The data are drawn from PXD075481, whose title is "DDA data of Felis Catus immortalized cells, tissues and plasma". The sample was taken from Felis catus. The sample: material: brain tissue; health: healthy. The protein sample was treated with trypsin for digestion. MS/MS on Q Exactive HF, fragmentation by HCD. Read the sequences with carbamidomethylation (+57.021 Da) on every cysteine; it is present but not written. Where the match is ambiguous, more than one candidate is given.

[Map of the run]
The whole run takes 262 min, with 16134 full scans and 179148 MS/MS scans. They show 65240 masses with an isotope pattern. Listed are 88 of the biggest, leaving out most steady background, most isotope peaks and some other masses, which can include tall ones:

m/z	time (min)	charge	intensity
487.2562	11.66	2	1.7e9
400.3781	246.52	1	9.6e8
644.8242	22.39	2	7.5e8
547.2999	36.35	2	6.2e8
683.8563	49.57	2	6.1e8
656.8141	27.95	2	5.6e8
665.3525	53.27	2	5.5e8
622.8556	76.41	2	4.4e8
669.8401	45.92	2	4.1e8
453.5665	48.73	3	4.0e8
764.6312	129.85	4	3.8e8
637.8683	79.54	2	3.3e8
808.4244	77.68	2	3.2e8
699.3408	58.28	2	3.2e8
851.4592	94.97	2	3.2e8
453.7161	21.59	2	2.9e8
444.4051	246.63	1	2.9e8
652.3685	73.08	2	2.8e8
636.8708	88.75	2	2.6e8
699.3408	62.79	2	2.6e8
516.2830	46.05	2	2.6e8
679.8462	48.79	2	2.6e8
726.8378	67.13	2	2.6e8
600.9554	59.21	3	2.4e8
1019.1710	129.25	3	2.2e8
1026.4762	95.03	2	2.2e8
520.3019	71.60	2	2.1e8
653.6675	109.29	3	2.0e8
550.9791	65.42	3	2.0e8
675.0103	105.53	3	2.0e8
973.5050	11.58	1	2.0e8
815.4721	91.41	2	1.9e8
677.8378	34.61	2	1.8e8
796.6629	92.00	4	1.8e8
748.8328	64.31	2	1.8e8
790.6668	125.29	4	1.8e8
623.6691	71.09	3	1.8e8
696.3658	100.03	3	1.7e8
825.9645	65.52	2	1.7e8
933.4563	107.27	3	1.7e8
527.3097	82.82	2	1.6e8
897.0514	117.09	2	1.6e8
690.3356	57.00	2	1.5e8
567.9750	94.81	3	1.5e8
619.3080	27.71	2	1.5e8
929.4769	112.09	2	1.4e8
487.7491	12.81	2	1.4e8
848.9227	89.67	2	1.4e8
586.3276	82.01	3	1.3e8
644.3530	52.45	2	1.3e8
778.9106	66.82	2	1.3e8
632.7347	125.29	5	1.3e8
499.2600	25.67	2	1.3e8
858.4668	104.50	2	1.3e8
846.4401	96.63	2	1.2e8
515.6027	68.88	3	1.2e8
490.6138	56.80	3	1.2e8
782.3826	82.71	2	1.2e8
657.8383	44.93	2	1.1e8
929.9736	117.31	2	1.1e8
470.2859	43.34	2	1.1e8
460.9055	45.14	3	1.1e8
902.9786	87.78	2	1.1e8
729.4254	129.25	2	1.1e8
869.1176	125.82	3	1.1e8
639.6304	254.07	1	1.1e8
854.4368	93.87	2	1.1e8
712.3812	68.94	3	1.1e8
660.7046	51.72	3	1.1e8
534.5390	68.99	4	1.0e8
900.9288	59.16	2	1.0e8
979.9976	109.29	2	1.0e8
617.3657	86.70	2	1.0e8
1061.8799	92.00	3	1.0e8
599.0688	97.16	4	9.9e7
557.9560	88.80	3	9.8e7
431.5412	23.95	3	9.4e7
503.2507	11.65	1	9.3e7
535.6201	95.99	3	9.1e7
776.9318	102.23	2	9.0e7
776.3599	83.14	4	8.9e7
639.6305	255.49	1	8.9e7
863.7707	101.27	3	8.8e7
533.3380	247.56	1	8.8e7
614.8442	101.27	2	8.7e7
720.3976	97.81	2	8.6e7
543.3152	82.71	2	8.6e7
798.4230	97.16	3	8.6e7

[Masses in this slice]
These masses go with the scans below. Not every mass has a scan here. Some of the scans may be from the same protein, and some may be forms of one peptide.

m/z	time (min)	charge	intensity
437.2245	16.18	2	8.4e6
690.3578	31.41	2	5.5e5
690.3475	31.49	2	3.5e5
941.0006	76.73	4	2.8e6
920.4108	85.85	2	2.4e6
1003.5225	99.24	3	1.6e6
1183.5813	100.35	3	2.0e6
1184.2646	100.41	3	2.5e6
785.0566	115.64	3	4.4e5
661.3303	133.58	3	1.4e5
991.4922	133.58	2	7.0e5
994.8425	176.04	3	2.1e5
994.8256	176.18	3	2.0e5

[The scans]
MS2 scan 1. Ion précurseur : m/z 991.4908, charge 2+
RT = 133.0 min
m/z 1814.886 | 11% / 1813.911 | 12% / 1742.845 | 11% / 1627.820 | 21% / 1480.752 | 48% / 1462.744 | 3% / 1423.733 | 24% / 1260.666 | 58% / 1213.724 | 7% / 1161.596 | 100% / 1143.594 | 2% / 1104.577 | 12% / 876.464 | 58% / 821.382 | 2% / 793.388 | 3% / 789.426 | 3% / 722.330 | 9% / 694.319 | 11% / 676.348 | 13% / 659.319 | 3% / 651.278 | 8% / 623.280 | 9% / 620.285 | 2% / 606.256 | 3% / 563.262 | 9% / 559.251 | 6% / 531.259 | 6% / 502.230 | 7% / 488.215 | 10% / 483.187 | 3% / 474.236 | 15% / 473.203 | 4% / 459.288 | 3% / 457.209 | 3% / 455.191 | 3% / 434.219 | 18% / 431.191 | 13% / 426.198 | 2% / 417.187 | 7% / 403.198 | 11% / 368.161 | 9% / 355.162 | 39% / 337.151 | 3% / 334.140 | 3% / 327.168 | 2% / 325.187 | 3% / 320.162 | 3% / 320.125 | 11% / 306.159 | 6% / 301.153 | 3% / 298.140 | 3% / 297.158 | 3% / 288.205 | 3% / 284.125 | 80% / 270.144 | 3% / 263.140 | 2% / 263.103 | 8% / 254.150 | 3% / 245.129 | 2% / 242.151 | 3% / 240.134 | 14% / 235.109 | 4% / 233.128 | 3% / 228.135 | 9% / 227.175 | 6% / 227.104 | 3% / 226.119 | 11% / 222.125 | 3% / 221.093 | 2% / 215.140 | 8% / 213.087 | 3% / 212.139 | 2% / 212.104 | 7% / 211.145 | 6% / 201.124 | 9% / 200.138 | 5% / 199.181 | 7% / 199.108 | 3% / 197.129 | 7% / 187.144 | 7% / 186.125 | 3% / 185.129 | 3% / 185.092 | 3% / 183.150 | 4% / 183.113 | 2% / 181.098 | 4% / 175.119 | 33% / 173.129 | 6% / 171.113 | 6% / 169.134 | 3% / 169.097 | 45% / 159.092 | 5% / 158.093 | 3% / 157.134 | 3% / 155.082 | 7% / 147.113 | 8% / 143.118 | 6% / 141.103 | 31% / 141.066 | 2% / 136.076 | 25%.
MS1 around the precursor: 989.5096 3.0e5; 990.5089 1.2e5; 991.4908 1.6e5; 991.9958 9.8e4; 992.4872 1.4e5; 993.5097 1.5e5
Annotated peaks:
  175.119 y1
  306.159 y2
  434.219 y3
  563.262 y4
  676.348 y5
  789.426 y6
  876.464 y7
  1104.577 y9
  1161.596 y10
  1260.666 y11
  1423.733 y12
  1480.752 y13
  1627.820 y14
  1742.845 y15
  169.097 b2
  240.134 b3
  355.162 b4
  502.230 b5
  559.251 b6
  821.382 b8
  158.093 y1-NH3
  659.319 y5-NH3
  1143.594 y10-H2O
  1462.744 y13-H2O
  222.125 b3-H2O
  337.151 b4-H2O
  141.103 a2
  212.139 a3
  327.168 a4
  474.236 a5
  531.259 a6
  793.388 a8
  143.118 internal GI-CO
  171.113 internal GI
  173.129 internal SI-CO
  183.113 internal SI-H2O
  199.181 internal IL-CO
  201.124 internal SI
  221.093 internal GY
  227.175 internal IL
  235.109 internal DF-CO
  263.103 internal DF
  263.140 internal YV
  284.125 internal PAD
  320.125 internal DFG
  320.162 internal GYV
  334.140 internal ADF
  368.161 internal FGY
  431.191 internal PADF
  483.187 internal DFGY
  488.215 internal PADFG
  651.278 internal PADFGY
  136.076 immonium Y
Peptide candidates:
* APADFGYVGIDSILEQMR [very high, 99%]

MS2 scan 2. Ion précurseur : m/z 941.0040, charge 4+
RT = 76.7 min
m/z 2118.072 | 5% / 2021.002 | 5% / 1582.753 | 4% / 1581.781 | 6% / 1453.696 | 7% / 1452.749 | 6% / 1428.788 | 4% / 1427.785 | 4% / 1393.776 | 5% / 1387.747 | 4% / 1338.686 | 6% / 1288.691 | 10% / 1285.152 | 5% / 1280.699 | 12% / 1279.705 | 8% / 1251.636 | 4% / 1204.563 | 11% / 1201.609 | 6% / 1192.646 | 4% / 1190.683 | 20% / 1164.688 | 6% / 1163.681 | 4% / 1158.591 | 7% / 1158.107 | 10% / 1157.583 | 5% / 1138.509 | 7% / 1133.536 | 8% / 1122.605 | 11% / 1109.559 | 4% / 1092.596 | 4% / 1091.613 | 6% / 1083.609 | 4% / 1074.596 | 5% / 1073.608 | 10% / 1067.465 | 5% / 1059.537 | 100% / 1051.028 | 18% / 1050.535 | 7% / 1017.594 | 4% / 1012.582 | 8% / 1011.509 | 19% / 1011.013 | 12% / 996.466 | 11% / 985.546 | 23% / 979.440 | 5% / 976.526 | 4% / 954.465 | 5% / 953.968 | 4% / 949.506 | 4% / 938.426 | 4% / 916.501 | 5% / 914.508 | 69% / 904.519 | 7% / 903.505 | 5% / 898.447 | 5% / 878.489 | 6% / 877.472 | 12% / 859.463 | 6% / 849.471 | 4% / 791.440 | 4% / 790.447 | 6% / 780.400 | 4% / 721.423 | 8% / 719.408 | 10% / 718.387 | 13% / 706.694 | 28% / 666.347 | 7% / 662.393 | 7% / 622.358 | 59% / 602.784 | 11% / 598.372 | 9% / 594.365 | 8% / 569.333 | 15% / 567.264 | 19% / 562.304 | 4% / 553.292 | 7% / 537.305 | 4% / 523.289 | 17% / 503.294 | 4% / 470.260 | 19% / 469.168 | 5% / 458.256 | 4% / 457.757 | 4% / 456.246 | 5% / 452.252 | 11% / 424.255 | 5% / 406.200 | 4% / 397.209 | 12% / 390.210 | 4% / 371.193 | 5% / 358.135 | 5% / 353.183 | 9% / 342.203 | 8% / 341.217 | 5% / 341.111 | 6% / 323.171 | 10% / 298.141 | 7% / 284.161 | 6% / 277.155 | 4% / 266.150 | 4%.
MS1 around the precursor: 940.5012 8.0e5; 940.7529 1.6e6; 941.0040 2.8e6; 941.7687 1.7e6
Annotated peaks:
  390.210 y3
  503.294 y4
  718.387 y6
  914.508 y8
  457.757 y8(2+)
  985.546 y9
  1122.605 y10
  1251.636 y11
  1338.686 y12
  1581.781 y14
  898.447 y16(2+)
  2021.002 y18
  1011.013 y18(2+)
  2118.072 y19
  1059.537 y19(2+)
  706.694 y19(3+)
  1157.583 y21(2+)
  1285.152 y24(2+)
  342.203 b3
  470.260 b4
  569.333 b5
  1091.613 b10
  1190.683 b11
  1387.747 b26(2+)
  553.292 y10-NH3(2+)
  953.968 y17-NH3(2+)
  1050.535 y19-H2O(2+)
  1051.028 y19-NH3(2+)
  452.252 b4-H2O
  1073.608 b10-H2O
  1074.596 b10-NH3
  537.305 b10-H2O(2+)
  1427.785 b14-H2O
  1428.788 b14-NH3
  266.150 internal SPV-H2O
  284.161 internal SPV
  298.141 internal PAE
  323.171 internal PPQ
  341.217 internal IQV
  353.183 internal PASP
  371.193 internal EIQ
  397.209 internal PAEV
  523.289 internal PKPAE
  622.358 internal PKPAEV
  666.347 internal PPQTLE
  458.256 y8(2+) iso1
  954.465 y17-NH3(2+) iso1
  1011.509 y18(2+) iso1
Peptide candidates:
* VEIQVPKPAEVPASPVPPQTLENSEHAPVSQLQSR picked at isotope +2 [very high, 99%]

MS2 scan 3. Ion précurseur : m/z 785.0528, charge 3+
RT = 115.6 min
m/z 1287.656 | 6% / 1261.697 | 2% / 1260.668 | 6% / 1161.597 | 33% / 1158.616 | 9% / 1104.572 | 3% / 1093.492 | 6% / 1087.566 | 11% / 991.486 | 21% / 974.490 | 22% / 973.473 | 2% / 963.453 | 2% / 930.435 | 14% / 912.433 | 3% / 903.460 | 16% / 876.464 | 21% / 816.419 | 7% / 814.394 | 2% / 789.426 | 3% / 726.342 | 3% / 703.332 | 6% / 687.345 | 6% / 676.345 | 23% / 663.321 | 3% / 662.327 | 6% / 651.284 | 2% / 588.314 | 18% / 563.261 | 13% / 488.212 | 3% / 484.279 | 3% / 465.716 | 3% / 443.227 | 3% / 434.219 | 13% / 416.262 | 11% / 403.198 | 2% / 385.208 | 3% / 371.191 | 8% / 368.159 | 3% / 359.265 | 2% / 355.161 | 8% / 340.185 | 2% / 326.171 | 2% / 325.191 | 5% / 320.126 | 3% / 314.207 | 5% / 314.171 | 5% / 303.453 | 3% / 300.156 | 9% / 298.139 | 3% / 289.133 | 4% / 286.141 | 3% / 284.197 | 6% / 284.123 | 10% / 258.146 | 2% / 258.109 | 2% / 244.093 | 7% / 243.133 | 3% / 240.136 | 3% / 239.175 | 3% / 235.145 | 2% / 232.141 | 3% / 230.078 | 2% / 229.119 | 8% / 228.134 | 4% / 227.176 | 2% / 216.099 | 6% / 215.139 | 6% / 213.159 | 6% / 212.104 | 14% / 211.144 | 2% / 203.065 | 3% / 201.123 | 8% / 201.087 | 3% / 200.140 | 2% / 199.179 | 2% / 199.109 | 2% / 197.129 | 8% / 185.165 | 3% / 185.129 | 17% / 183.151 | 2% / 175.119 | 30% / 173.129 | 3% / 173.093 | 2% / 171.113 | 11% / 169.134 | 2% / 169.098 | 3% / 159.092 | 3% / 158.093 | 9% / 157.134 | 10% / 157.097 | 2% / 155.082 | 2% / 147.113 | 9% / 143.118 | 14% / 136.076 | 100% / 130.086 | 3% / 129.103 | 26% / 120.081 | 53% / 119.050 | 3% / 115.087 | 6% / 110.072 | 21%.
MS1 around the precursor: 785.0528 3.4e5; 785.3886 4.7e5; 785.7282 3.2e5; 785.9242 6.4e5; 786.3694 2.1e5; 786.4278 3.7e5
Compared with scan 1, this peptide measures about 371.17 Da heavier. The peaks in common include scan 1's y3, y4, y5, y6, y7, y9, y10 and y11. Shifted by that mass: scan 1's b4 to 726.342 (b7 here), b6 to 930.435 (b9 here).
Annotated peaks:
  175.119 y1
  434.219 y3
  563.261 y4
  676.345 y5
  789.426 y6
  876.464 y7
  991.486 y8
  1104.572 y9
  1161.597 y10
  1260.668 y11
  244.093 b2
  443.227 b4
  726.342 b7
  930.435 b9
  465.716 b9(2+)
  1093.492 b10
  158.093 y1-NH3
  289.133 y2-NH3
  973.473 y8-H2O
  355.161 b3-NH3
  912.433 b9-H2O
  216.099 a2
  129.103 internal VG-CO
  143.118 internal GI-CO
  157.097 internal VG
  169.098 internal AP
  171.113 internal GI
  173.129 internal SI-CO
  199.179 internal IL-CO
  200.140 internal KA
  201.123 internal SI
  203.065 internal DS
  215.139 internal LE-CO
  227.176 internal IL
  229.119 internal ID
  240.136 internal APA
  243.133 internal LE
  258.109 internal EQ
  258.146 internal EK
  284.123 internal PAD
  286.141 internal GID
  314.207 internal SIL
  320.126 internal DFG
  368.159 internal FGY
  371.191 internal LEQ
  385.208 internal VGID
  488.212 internal PADFG
  120.081 immonium F
  136.076 immonium Y
Peptide candidates:
* NEKAPADFGYVGIDSILEQMR [very high, 99%]
Looks chimeric with: LAVEALASLDGDLAGR, charge 2, m/z 785.93; its peaks: b2 185.129, y2 232.141, b3 284.197, y4 416.262, b5 484.279, y6 588.314, y8 816.419, y9 903.460, y10 974.490, y12 1158.616, y13 1287.656

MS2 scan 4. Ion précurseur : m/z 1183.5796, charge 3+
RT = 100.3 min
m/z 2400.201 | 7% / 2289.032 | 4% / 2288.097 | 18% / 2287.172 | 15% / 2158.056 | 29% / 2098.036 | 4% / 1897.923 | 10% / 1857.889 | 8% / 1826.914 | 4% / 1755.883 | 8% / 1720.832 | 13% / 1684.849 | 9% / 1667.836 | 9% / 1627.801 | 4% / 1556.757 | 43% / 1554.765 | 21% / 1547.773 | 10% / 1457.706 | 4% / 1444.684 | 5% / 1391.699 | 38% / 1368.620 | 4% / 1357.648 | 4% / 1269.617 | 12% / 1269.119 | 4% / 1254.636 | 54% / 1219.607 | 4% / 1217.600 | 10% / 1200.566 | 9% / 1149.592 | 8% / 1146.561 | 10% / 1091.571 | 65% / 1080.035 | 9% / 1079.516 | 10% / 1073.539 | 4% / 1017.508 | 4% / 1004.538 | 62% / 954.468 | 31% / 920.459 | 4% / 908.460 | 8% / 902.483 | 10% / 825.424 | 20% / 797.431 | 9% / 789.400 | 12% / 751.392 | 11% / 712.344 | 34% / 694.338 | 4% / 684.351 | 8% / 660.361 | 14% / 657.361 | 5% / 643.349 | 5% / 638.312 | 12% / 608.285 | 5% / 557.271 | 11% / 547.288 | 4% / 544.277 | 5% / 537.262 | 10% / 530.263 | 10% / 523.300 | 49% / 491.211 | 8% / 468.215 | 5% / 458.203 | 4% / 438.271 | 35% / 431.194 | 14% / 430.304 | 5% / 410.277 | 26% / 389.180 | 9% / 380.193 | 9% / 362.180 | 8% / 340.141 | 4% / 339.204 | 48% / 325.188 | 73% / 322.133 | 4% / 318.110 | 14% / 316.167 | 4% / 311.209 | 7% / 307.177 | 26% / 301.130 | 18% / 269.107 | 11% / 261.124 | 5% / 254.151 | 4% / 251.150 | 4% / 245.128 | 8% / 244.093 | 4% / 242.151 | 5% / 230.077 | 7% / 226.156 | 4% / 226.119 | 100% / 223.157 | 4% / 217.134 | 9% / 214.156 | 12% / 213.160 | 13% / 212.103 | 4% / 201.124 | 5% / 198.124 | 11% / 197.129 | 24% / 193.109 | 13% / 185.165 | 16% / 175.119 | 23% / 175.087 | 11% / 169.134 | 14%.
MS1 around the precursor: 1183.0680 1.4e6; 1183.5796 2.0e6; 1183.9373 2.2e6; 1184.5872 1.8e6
Annotated peaks:
  175.119 y1
  537.262 y5
  638.312 y6
  751.392 y7
  1004.538 y10
  1091.571 y11
  1254.636 y12
  1391.699 y13
  1554.765 y14
  1667.836 y15
  1897.923 y17
  1079.516 y19(2+)
  2400.201 y21
  1269.119 y22(2+)
  197.129 b2
  325.188 b3
  438.271 b4
  1149.592 b11
  2158.056 b19
  825.424 y15-H2O(2+)
  307.177 b3-H2O
  169.134 a2
  410.277 a4
  185.165 internal VI-CO
  198.124 internal PQ-CO
  213.160 internal VI
  214.156 internal QI-CO
  217.134 internal PF-CO
  223.157 internal HI-CO
  226.119 internal PQ
  242.151 internal QI
  245.128 internal PF
  251.150 internal HI
  254.151 internal PGV
  261.124 internal PY
  301.130 internal YH
  339.204 internal PQI
  362.180 internal HIE-H2O
  380.193 internal HIE
  389.180 internal PFGS
  491.211 internal EPYT
  1269.617 y22(2+) iso1
Peptide candidates:
* VPQIPFGSSVHIEPYTELYHYSPGVITSSSTR [very high, 99%]

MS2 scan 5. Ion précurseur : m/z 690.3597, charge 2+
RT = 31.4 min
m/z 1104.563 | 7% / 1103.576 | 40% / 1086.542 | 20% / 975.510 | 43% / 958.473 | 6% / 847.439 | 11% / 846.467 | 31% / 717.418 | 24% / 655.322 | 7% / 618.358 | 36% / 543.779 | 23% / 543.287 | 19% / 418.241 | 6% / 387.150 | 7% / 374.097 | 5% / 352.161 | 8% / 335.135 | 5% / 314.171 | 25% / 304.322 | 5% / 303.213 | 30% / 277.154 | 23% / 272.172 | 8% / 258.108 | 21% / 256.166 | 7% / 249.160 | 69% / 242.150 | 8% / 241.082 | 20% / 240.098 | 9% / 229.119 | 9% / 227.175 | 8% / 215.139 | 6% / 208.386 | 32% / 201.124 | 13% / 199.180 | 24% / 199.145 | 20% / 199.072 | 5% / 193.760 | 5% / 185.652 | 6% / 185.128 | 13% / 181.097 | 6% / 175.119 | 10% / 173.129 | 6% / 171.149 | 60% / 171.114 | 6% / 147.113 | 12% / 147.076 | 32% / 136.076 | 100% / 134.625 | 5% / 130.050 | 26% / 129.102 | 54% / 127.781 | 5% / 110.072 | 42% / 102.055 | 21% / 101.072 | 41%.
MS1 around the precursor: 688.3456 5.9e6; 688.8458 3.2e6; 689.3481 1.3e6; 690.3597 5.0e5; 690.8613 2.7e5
Annotated peaks:
  147.113 y1
  303.213 y2
  418.241 y3
  618.358 y5
  717.418 y6
  846.467 y7
  975.510 y8
  1103.576 y9
  277.154 b2
  129.102 y1-H2O
  1086.542 y9-NH3
  543.287 y9-H2O(2+)
  543.779 y9-NH3(2+)
  249.160 a2
  173.129 internal SI-CO
  201.124 internal SI
  229.119 internal EV
  240.098 internal QE-H2O
  242.150 internal LQ
  258.108 internal QE
  387.150 internal QEE
  101.072 immonium Q
  102.055 immonium E
  136.076 immonium Y
Peptide candidates:
* YLQEEVSIDRK [very high, 99%]

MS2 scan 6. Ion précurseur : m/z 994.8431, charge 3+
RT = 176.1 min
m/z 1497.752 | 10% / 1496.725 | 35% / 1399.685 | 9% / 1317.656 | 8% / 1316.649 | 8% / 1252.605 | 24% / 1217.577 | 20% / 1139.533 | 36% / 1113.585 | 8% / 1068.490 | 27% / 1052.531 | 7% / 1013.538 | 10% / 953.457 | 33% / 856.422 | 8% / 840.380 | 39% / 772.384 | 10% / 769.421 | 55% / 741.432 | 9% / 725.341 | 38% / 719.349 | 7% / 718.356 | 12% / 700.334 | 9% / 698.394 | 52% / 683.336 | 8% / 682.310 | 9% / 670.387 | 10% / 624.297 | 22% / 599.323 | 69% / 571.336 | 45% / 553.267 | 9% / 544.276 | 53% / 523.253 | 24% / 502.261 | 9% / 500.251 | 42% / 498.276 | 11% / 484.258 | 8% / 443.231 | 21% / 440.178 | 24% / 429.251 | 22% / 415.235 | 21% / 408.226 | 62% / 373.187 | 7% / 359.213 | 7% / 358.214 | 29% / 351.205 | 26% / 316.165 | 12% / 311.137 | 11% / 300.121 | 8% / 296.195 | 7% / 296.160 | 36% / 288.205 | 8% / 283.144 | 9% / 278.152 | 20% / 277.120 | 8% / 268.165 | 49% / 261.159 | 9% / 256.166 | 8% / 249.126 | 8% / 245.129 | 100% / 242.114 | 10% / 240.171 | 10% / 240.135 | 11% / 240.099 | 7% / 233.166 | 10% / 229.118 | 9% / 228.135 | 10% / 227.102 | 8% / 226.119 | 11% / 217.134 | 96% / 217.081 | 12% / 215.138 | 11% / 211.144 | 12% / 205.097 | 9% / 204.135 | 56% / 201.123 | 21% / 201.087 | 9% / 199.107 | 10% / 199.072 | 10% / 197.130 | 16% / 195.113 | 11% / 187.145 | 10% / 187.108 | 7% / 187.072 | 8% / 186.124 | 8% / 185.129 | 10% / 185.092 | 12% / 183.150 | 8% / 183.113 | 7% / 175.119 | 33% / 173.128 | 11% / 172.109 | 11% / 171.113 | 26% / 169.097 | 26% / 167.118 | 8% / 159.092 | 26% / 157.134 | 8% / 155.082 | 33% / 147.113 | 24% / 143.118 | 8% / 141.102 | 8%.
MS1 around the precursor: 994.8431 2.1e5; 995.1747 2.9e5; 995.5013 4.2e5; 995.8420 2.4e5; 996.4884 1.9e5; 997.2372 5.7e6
Annotated peaks:
  147.113 y1
  204.135 y2
  351.205 y3
  408.226 y4
  523.253 y5
  624.297 y6
  725.341 y7
  840.380 y8
  953.457 y9
  1068.490 y10
  1139.533 y11
  1252.605 y12
  1399.685 y13
  700.334 y13(2+)
  1496.725 y14
  217.081 b2
  1217.577 b12
  1316.649 b13
  186.124 y2-H2O
  187.108 y2-NH3
  199.072 b2-H2O
  440.178 b5-H2O
  553.267 b6-H2O
  242.114 internal SPG
  256.166 internal GVV
  268.165 internal PGL
  278.152 internal PPT-H2O
  296.160 internal PPT
  316.165 internal APF
  358.214 internal LFP
  415.235 internal PGLF
  429.251 internal APFL
  443.231 internal FPPT
  500.251 internal PPTFG
  544.276 internal PFLAD
  599.323 internal PPTFGV
  1317.656 b13 iso1
Peptide candidates:
* ESSPGLFPPTFGVVAPFLADLDTTDGFGK [very high, 99%]

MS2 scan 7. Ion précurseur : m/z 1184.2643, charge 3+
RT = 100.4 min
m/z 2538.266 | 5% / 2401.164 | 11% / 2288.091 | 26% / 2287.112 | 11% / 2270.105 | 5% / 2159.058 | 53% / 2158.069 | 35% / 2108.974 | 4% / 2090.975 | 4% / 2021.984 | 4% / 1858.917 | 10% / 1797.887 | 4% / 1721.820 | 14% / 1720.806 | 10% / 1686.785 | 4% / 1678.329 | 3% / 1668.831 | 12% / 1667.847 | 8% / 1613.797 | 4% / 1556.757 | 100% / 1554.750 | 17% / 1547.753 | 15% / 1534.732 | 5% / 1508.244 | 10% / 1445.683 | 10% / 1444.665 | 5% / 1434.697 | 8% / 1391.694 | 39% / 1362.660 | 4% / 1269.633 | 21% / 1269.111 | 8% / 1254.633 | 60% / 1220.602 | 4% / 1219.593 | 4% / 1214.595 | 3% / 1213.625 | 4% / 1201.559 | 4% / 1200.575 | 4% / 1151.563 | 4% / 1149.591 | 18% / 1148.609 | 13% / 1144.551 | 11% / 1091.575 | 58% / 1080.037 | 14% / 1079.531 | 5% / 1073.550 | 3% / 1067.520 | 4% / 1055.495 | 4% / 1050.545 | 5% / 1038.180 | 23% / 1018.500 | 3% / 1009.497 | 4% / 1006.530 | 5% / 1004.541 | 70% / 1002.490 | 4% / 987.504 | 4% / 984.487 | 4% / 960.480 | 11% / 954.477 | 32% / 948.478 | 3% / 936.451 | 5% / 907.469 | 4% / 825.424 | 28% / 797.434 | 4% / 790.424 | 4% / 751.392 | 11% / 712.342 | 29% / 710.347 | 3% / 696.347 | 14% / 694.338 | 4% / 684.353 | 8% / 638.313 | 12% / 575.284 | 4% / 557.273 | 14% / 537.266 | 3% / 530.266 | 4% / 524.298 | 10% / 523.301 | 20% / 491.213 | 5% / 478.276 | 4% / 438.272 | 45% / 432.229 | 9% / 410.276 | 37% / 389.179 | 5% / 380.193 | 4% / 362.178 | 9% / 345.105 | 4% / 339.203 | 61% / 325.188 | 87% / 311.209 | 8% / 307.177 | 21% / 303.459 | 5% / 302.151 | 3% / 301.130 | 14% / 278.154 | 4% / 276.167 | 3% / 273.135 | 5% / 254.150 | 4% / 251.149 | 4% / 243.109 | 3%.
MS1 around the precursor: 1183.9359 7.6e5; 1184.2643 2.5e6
Annotated peaks:
  276.167 y2
  537.266 y5
  638.313 y6
  751.392 y7
  907.469 y9
  1004.541 y10
  1091.575 y11
  1254.633 y12
  1391.694 y13
  696.347 y13(2+)
  1554.750 y14
  1667.847 y15
  2287.112 y20
  1200.575 y21(2+)
  1269.111 y22(2+)
  325.188 b3
  438.272 b4
  1149.591 b11
  2158.069 b19
  1079.531 b19(2+)
  987.504 y10-NH3
  1073.550 y11-H2O
  825.424 y15-H2O(2+)
  2270.105 y20-NH3
  1547.753 y28-NH3(2+)
  307.177 b3-H2O
  1220.602 b21-H2O(2+)
  410.276 a4
  251.149 internal HI
  254.150 internal PGV
  273.135 internal YH-CO
  301.130 internal YH
  302.151 internal PFG
  339.203 internal PQI
  380.193 internal HIE
  491.213 internal EPYT
  575.284 internal PFGSSV
  1080.037 b19(2+) iso1
  2159.058 b19 iso1
Peptide candidates:
* VPQIPFGSSVHIEPYTELYHYSPGVITSSSTR picked at isotope +2 [very high, 99%]

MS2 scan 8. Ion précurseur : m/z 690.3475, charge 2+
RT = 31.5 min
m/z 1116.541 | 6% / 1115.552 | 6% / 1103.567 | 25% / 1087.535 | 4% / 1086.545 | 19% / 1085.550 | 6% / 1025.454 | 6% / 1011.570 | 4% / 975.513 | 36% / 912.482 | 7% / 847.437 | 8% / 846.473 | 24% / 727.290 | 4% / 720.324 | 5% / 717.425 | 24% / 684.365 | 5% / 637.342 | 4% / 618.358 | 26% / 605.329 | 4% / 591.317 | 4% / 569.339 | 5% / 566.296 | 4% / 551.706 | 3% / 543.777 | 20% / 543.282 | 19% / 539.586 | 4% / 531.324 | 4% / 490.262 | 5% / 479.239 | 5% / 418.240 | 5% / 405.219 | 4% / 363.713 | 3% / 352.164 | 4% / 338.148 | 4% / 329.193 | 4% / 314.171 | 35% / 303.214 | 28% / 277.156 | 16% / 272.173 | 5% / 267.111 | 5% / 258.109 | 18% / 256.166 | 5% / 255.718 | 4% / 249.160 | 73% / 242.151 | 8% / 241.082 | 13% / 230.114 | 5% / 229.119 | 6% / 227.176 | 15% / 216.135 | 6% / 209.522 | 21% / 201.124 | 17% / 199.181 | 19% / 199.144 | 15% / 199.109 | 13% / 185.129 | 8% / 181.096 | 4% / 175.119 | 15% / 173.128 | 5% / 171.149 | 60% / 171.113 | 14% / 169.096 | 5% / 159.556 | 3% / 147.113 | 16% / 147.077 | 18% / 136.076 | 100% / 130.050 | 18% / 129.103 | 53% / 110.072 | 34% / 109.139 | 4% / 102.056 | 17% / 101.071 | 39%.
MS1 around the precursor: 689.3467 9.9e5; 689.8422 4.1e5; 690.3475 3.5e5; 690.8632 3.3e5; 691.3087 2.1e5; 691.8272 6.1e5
The same precursor as scan 5 and at about the same time. The peaks in common include that scan's y1, y2, y3, y5, y6, y7, y8 and y9.
Annotated peaks:
  147.113 y1
  303.214 y2
  418.240 y3
  531.324 y4
  618.358 y5
  717.425 y6
  846.473 y7
  975.513 y8
  1103.567 y9
  277.156 b2
  405.219 b3
  129.103 y1-H2O
  1085.550 y9-H2O
  1086.545 y9-NH3
  543.282 y9-H2O(2+)
  543.777 y9-NH3(2+)
  249.160 a2
  173.128 internal SI-CO
  201.124 internal SI
  229.119 internal EV
  230.114 internal QE-CO
  242.151 internal LQ
  258.109 internal QE
  101.071 immonium Q
  102.056 immonium E
  136.076 immonium Y
Peptide candidates:
* YLQEEVSIDRK [high, 90%]

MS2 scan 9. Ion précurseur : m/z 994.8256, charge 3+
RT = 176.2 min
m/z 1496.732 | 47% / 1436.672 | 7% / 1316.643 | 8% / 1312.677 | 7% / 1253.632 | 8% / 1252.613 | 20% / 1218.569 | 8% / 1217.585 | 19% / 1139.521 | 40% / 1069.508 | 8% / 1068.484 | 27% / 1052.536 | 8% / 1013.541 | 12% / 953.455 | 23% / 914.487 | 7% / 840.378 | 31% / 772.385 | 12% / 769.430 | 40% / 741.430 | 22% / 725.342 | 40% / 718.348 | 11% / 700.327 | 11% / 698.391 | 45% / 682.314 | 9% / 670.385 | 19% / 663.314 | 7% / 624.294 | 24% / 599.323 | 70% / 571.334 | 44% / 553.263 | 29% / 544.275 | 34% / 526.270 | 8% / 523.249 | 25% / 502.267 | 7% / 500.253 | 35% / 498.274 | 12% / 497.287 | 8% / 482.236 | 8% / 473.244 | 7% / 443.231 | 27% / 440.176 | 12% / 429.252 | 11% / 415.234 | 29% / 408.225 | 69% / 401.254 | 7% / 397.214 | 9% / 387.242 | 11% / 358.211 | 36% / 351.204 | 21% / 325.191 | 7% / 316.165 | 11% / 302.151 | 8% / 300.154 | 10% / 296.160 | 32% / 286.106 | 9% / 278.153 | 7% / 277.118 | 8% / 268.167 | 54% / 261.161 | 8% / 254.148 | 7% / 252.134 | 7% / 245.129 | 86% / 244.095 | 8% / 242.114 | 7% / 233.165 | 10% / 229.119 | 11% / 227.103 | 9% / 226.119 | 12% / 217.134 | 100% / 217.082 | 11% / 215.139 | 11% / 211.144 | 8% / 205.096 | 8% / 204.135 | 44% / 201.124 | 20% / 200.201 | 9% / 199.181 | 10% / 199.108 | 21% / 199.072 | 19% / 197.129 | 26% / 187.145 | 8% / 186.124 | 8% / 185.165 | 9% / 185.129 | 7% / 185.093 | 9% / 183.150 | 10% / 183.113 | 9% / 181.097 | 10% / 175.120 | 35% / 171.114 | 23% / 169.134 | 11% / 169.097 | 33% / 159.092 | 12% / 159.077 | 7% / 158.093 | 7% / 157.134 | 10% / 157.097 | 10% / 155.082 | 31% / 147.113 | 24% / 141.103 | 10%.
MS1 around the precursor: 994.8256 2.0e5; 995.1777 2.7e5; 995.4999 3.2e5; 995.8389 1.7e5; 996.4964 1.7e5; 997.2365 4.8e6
Same precursor as scan 6 and at about the same time. Recurring here: that scan's y7, y8, y9, y10, y11, y12, y13(2+) and y14.
Annotated peaks:
  147.113 y1
  204.135 y2
  351.204 y3
  408.225 y4
  523.249 y5
  624.294 y6
  725.342 y7
  840.378 y8
  953.455 y9
  1068.484 y10
  1139.521 y11
  1252.613 y12
  700.327 y13(2+)
  1496.732 y14
  217.082 b2
  718.348 b7
  1217.585 b12
  1316.643 b13
  186.124 y2-H2O
  199.072 b2-H2O
  286.106 b3-H2O
  440.176 b5-H2O
  553.263 b6-H2O
  242.114 internal SPG
  268.167 internal PGL
  296.160 internal PPT
  300.154 internal LAD
  316.165 internal APF
  358.211 internal LFP
  415.234 internal PGLF
  429.252 internal APFL
  443.231 internal FPPT
  500.253 internal PPTFG
  502.267 internal PTFGV
  544.275 internal PFLAD
  599.323 internal PPTFGV
Peptide candidates:
* ESSPGLFPPTFGVVAPFLADLDTTDGFGK [very high, 99%]

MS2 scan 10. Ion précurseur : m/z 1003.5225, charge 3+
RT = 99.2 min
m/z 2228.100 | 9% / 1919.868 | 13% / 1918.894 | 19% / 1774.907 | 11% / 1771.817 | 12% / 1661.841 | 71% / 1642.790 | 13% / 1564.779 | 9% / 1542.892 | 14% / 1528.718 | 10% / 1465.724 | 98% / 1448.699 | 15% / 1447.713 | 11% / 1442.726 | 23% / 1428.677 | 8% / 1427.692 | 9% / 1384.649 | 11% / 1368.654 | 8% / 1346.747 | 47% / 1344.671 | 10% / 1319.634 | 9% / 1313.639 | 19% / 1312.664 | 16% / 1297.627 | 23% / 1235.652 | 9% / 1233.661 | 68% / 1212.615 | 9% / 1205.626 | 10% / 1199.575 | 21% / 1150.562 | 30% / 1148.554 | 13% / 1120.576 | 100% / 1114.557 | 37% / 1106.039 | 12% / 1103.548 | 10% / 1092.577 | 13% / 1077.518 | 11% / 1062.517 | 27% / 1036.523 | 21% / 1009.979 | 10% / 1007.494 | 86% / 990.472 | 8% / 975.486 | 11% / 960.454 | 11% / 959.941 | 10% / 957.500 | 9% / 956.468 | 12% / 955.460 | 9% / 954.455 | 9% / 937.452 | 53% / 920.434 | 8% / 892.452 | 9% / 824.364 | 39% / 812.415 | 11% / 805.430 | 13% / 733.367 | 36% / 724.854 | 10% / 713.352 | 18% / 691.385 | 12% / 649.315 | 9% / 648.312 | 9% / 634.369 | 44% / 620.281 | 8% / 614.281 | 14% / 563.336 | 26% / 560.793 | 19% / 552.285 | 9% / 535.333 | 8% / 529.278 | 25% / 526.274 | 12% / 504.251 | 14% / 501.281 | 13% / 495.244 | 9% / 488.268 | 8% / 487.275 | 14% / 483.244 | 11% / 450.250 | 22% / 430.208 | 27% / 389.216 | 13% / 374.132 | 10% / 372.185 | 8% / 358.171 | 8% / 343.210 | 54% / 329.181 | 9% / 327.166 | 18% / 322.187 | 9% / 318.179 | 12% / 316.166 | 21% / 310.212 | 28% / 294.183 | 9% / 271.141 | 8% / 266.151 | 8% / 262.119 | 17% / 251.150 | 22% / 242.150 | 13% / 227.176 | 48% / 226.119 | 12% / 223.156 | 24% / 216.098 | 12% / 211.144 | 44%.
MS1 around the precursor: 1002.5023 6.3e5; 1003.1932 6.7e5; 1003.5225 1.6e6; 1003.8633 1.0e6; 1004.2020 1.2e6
Annotated peaks:
  483.244 y4
  614.281 y5
  713.352 y6
  812.415 y7
  975.486 y8
  1062.517 y9
  1199.575 y10
  1312.664 y11
  1427.692 y12
  1528.718 y13
  1642.790 y14
  1771.817 y15
  1918.894 y16
  959.941 y16(2+)
  2228.100 y19
  1114.557 y19(2+)
  1212.615 y21(2+)
  1313.639 y23(2+)
  227.176 b2
  648.312 y11-NH3(2+)
  1106.039 y19-NH3(2+)
Peptide candidates:
* ILVGN[+0.9840]SPVPIVFENTDLHSYVVMNHGR [moderate, 65%]
* ILVGNSPVPIVFENTDLHSYVVMNHGR picked at isotope +1 [very low, 25%]

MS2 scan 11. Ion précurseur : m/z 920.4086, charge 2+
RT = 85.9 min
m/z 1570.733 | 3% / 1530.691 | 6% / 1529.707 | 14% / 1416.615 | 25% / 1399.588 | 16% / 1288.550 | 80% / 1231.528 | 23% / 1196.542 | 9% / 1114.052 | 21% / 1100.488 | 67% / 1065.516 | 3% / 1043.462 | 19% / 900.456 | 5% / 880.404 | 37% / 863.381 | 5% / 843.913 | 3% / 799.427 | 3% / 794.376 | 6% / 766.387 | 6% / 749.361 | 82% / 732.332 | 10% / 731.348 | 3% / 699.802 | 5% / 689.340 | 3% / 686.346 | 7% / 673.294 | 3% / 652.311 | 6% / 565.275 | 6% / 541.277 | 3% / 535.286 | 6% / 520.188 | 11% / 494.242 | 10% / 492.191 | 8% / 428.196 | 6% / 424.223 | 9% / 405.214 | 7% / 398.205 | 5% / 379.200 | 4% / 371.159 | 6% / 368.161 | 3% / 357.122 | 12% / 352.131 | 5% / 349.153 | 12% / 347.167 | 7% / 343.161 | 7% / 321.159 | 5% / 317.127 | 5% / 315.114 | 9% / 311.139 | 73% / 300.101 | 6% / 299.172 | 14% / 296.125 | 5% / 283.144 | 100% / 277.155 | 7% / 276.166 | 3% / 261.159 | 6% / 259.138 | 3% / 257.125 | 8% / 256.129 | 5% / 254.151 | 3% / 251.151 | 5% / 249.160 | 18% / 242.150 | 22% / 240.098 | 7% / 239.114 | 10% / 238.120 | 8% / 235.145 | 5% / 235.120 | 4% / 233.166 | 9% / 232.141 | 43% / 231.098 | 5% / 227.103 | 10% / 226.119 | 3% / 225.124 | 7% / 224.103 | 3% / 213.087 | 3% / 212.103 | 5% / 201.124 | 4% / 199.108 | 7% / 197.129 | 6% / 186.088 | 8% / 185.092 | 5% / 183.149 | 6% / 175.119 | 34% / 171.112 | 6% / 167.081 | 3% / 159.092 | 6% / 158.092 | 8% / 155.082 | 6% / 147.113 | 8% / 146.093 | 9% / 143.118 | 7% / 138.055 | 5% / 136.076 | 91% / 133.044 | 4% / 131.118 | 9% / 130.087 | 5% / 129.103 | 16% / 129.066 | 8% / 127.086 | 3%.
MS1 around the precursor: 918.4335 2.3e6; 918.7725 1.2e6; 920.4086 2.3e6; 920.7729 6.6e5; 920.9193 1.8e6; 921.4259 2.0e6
Annotated peaks:
  175.119 y1
  276.166 y2
  494.242 y4
  565.275 y5
  652.311 y6
  749.361 y7
  880.404 y8
  1043.462 y9
  1100.488 y10
  1231.528 y11
  1288.550 y12
  1416.615 y13
  1529.707 y14
  311.139 b2
  424.223 b3
  158.092 y1-NH3
  259.138 y2-NH3
  731.348 y7-H2O
  732.332 y7-NH3
  863.381 y8-NH3
  1399.588 y13-NH3
  699.802 y13-H2O(2+)
  283.144 a2
  167.081 internal PS-H2O
  185.092 internal PS
  186.088 internal QG
  233.166 internal FL-CO
  238.120 internal PSA-H2O
  242.150 internal LQ
  256.129 internal PSA
  261.159 internal FL
  299.172 internal LQG
  317.127 internal QGM
  343.161 internal PSAS
  352.131 internal MGY
  136.076 immonium Y
Peptide candidates:
* YFLQGMGYMPSASMTR [very high, 99%]

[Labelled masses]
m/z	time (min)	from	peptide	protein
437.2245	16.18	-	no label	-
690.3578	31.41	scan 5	YLQEEVSIDRK	SEPTIN9
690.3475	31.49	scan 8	YLQEEVSIDRK	SEPTIN9
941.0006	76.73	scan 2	VEIQVPKPAEVPASPVPPQTLENSEHAPVSQLQSR picked at isotope +2	SEPTIN9
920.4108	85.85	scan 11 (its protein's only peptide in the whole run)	YFLQGMGYMPSASMTR	NDRG4 (rests on one peptide)
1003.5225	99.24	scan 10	ILVGN[+0.9840]SPVPIVFENTDLHSYVVMNHGR (uncertain)	NID1
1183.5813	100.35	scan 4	VPQIPFGSSVHIEPYTELYHYSPGVITSSSTR	NID1
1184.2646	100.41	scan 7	VPQIPFGSSVHIEPYTELYHYSPGVITSSSTR picked at isotope +2	NID1
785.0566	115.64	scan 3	NEKAPADFGYVGIDSILEQMR	SEPTIN9
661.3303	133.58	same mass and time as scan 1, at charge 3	APADFGYVGIDSILEQMR	SEPTIN9
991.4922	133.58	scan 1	APADFGYVGIDSILEQMR	SEPTIN9
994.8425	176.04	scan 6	ESSPGLFPPTFGVVAPFLADLDTTDGFGK	NID1
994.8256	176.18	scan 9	ESSPGLFPPTFGVVAPFLADLDTTDGFGK	NID1

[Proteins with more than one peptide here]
- Scans 1, 2, 3, 5 and 8: 4 peptides of Septin-type G domain-containing protein (SEPTIN9, A0ABI8A2E8). These scans cover residues 180-214, 261-281 and 382-392 of its 576 residues.
- Scans 4, 6, 7, 9 and 10: 3 peptides of Nidogen 1 (NID1, A0ABI7YTU5). These scans cover residues 91-119, 442-468 and 556-587 of its 1267 residues.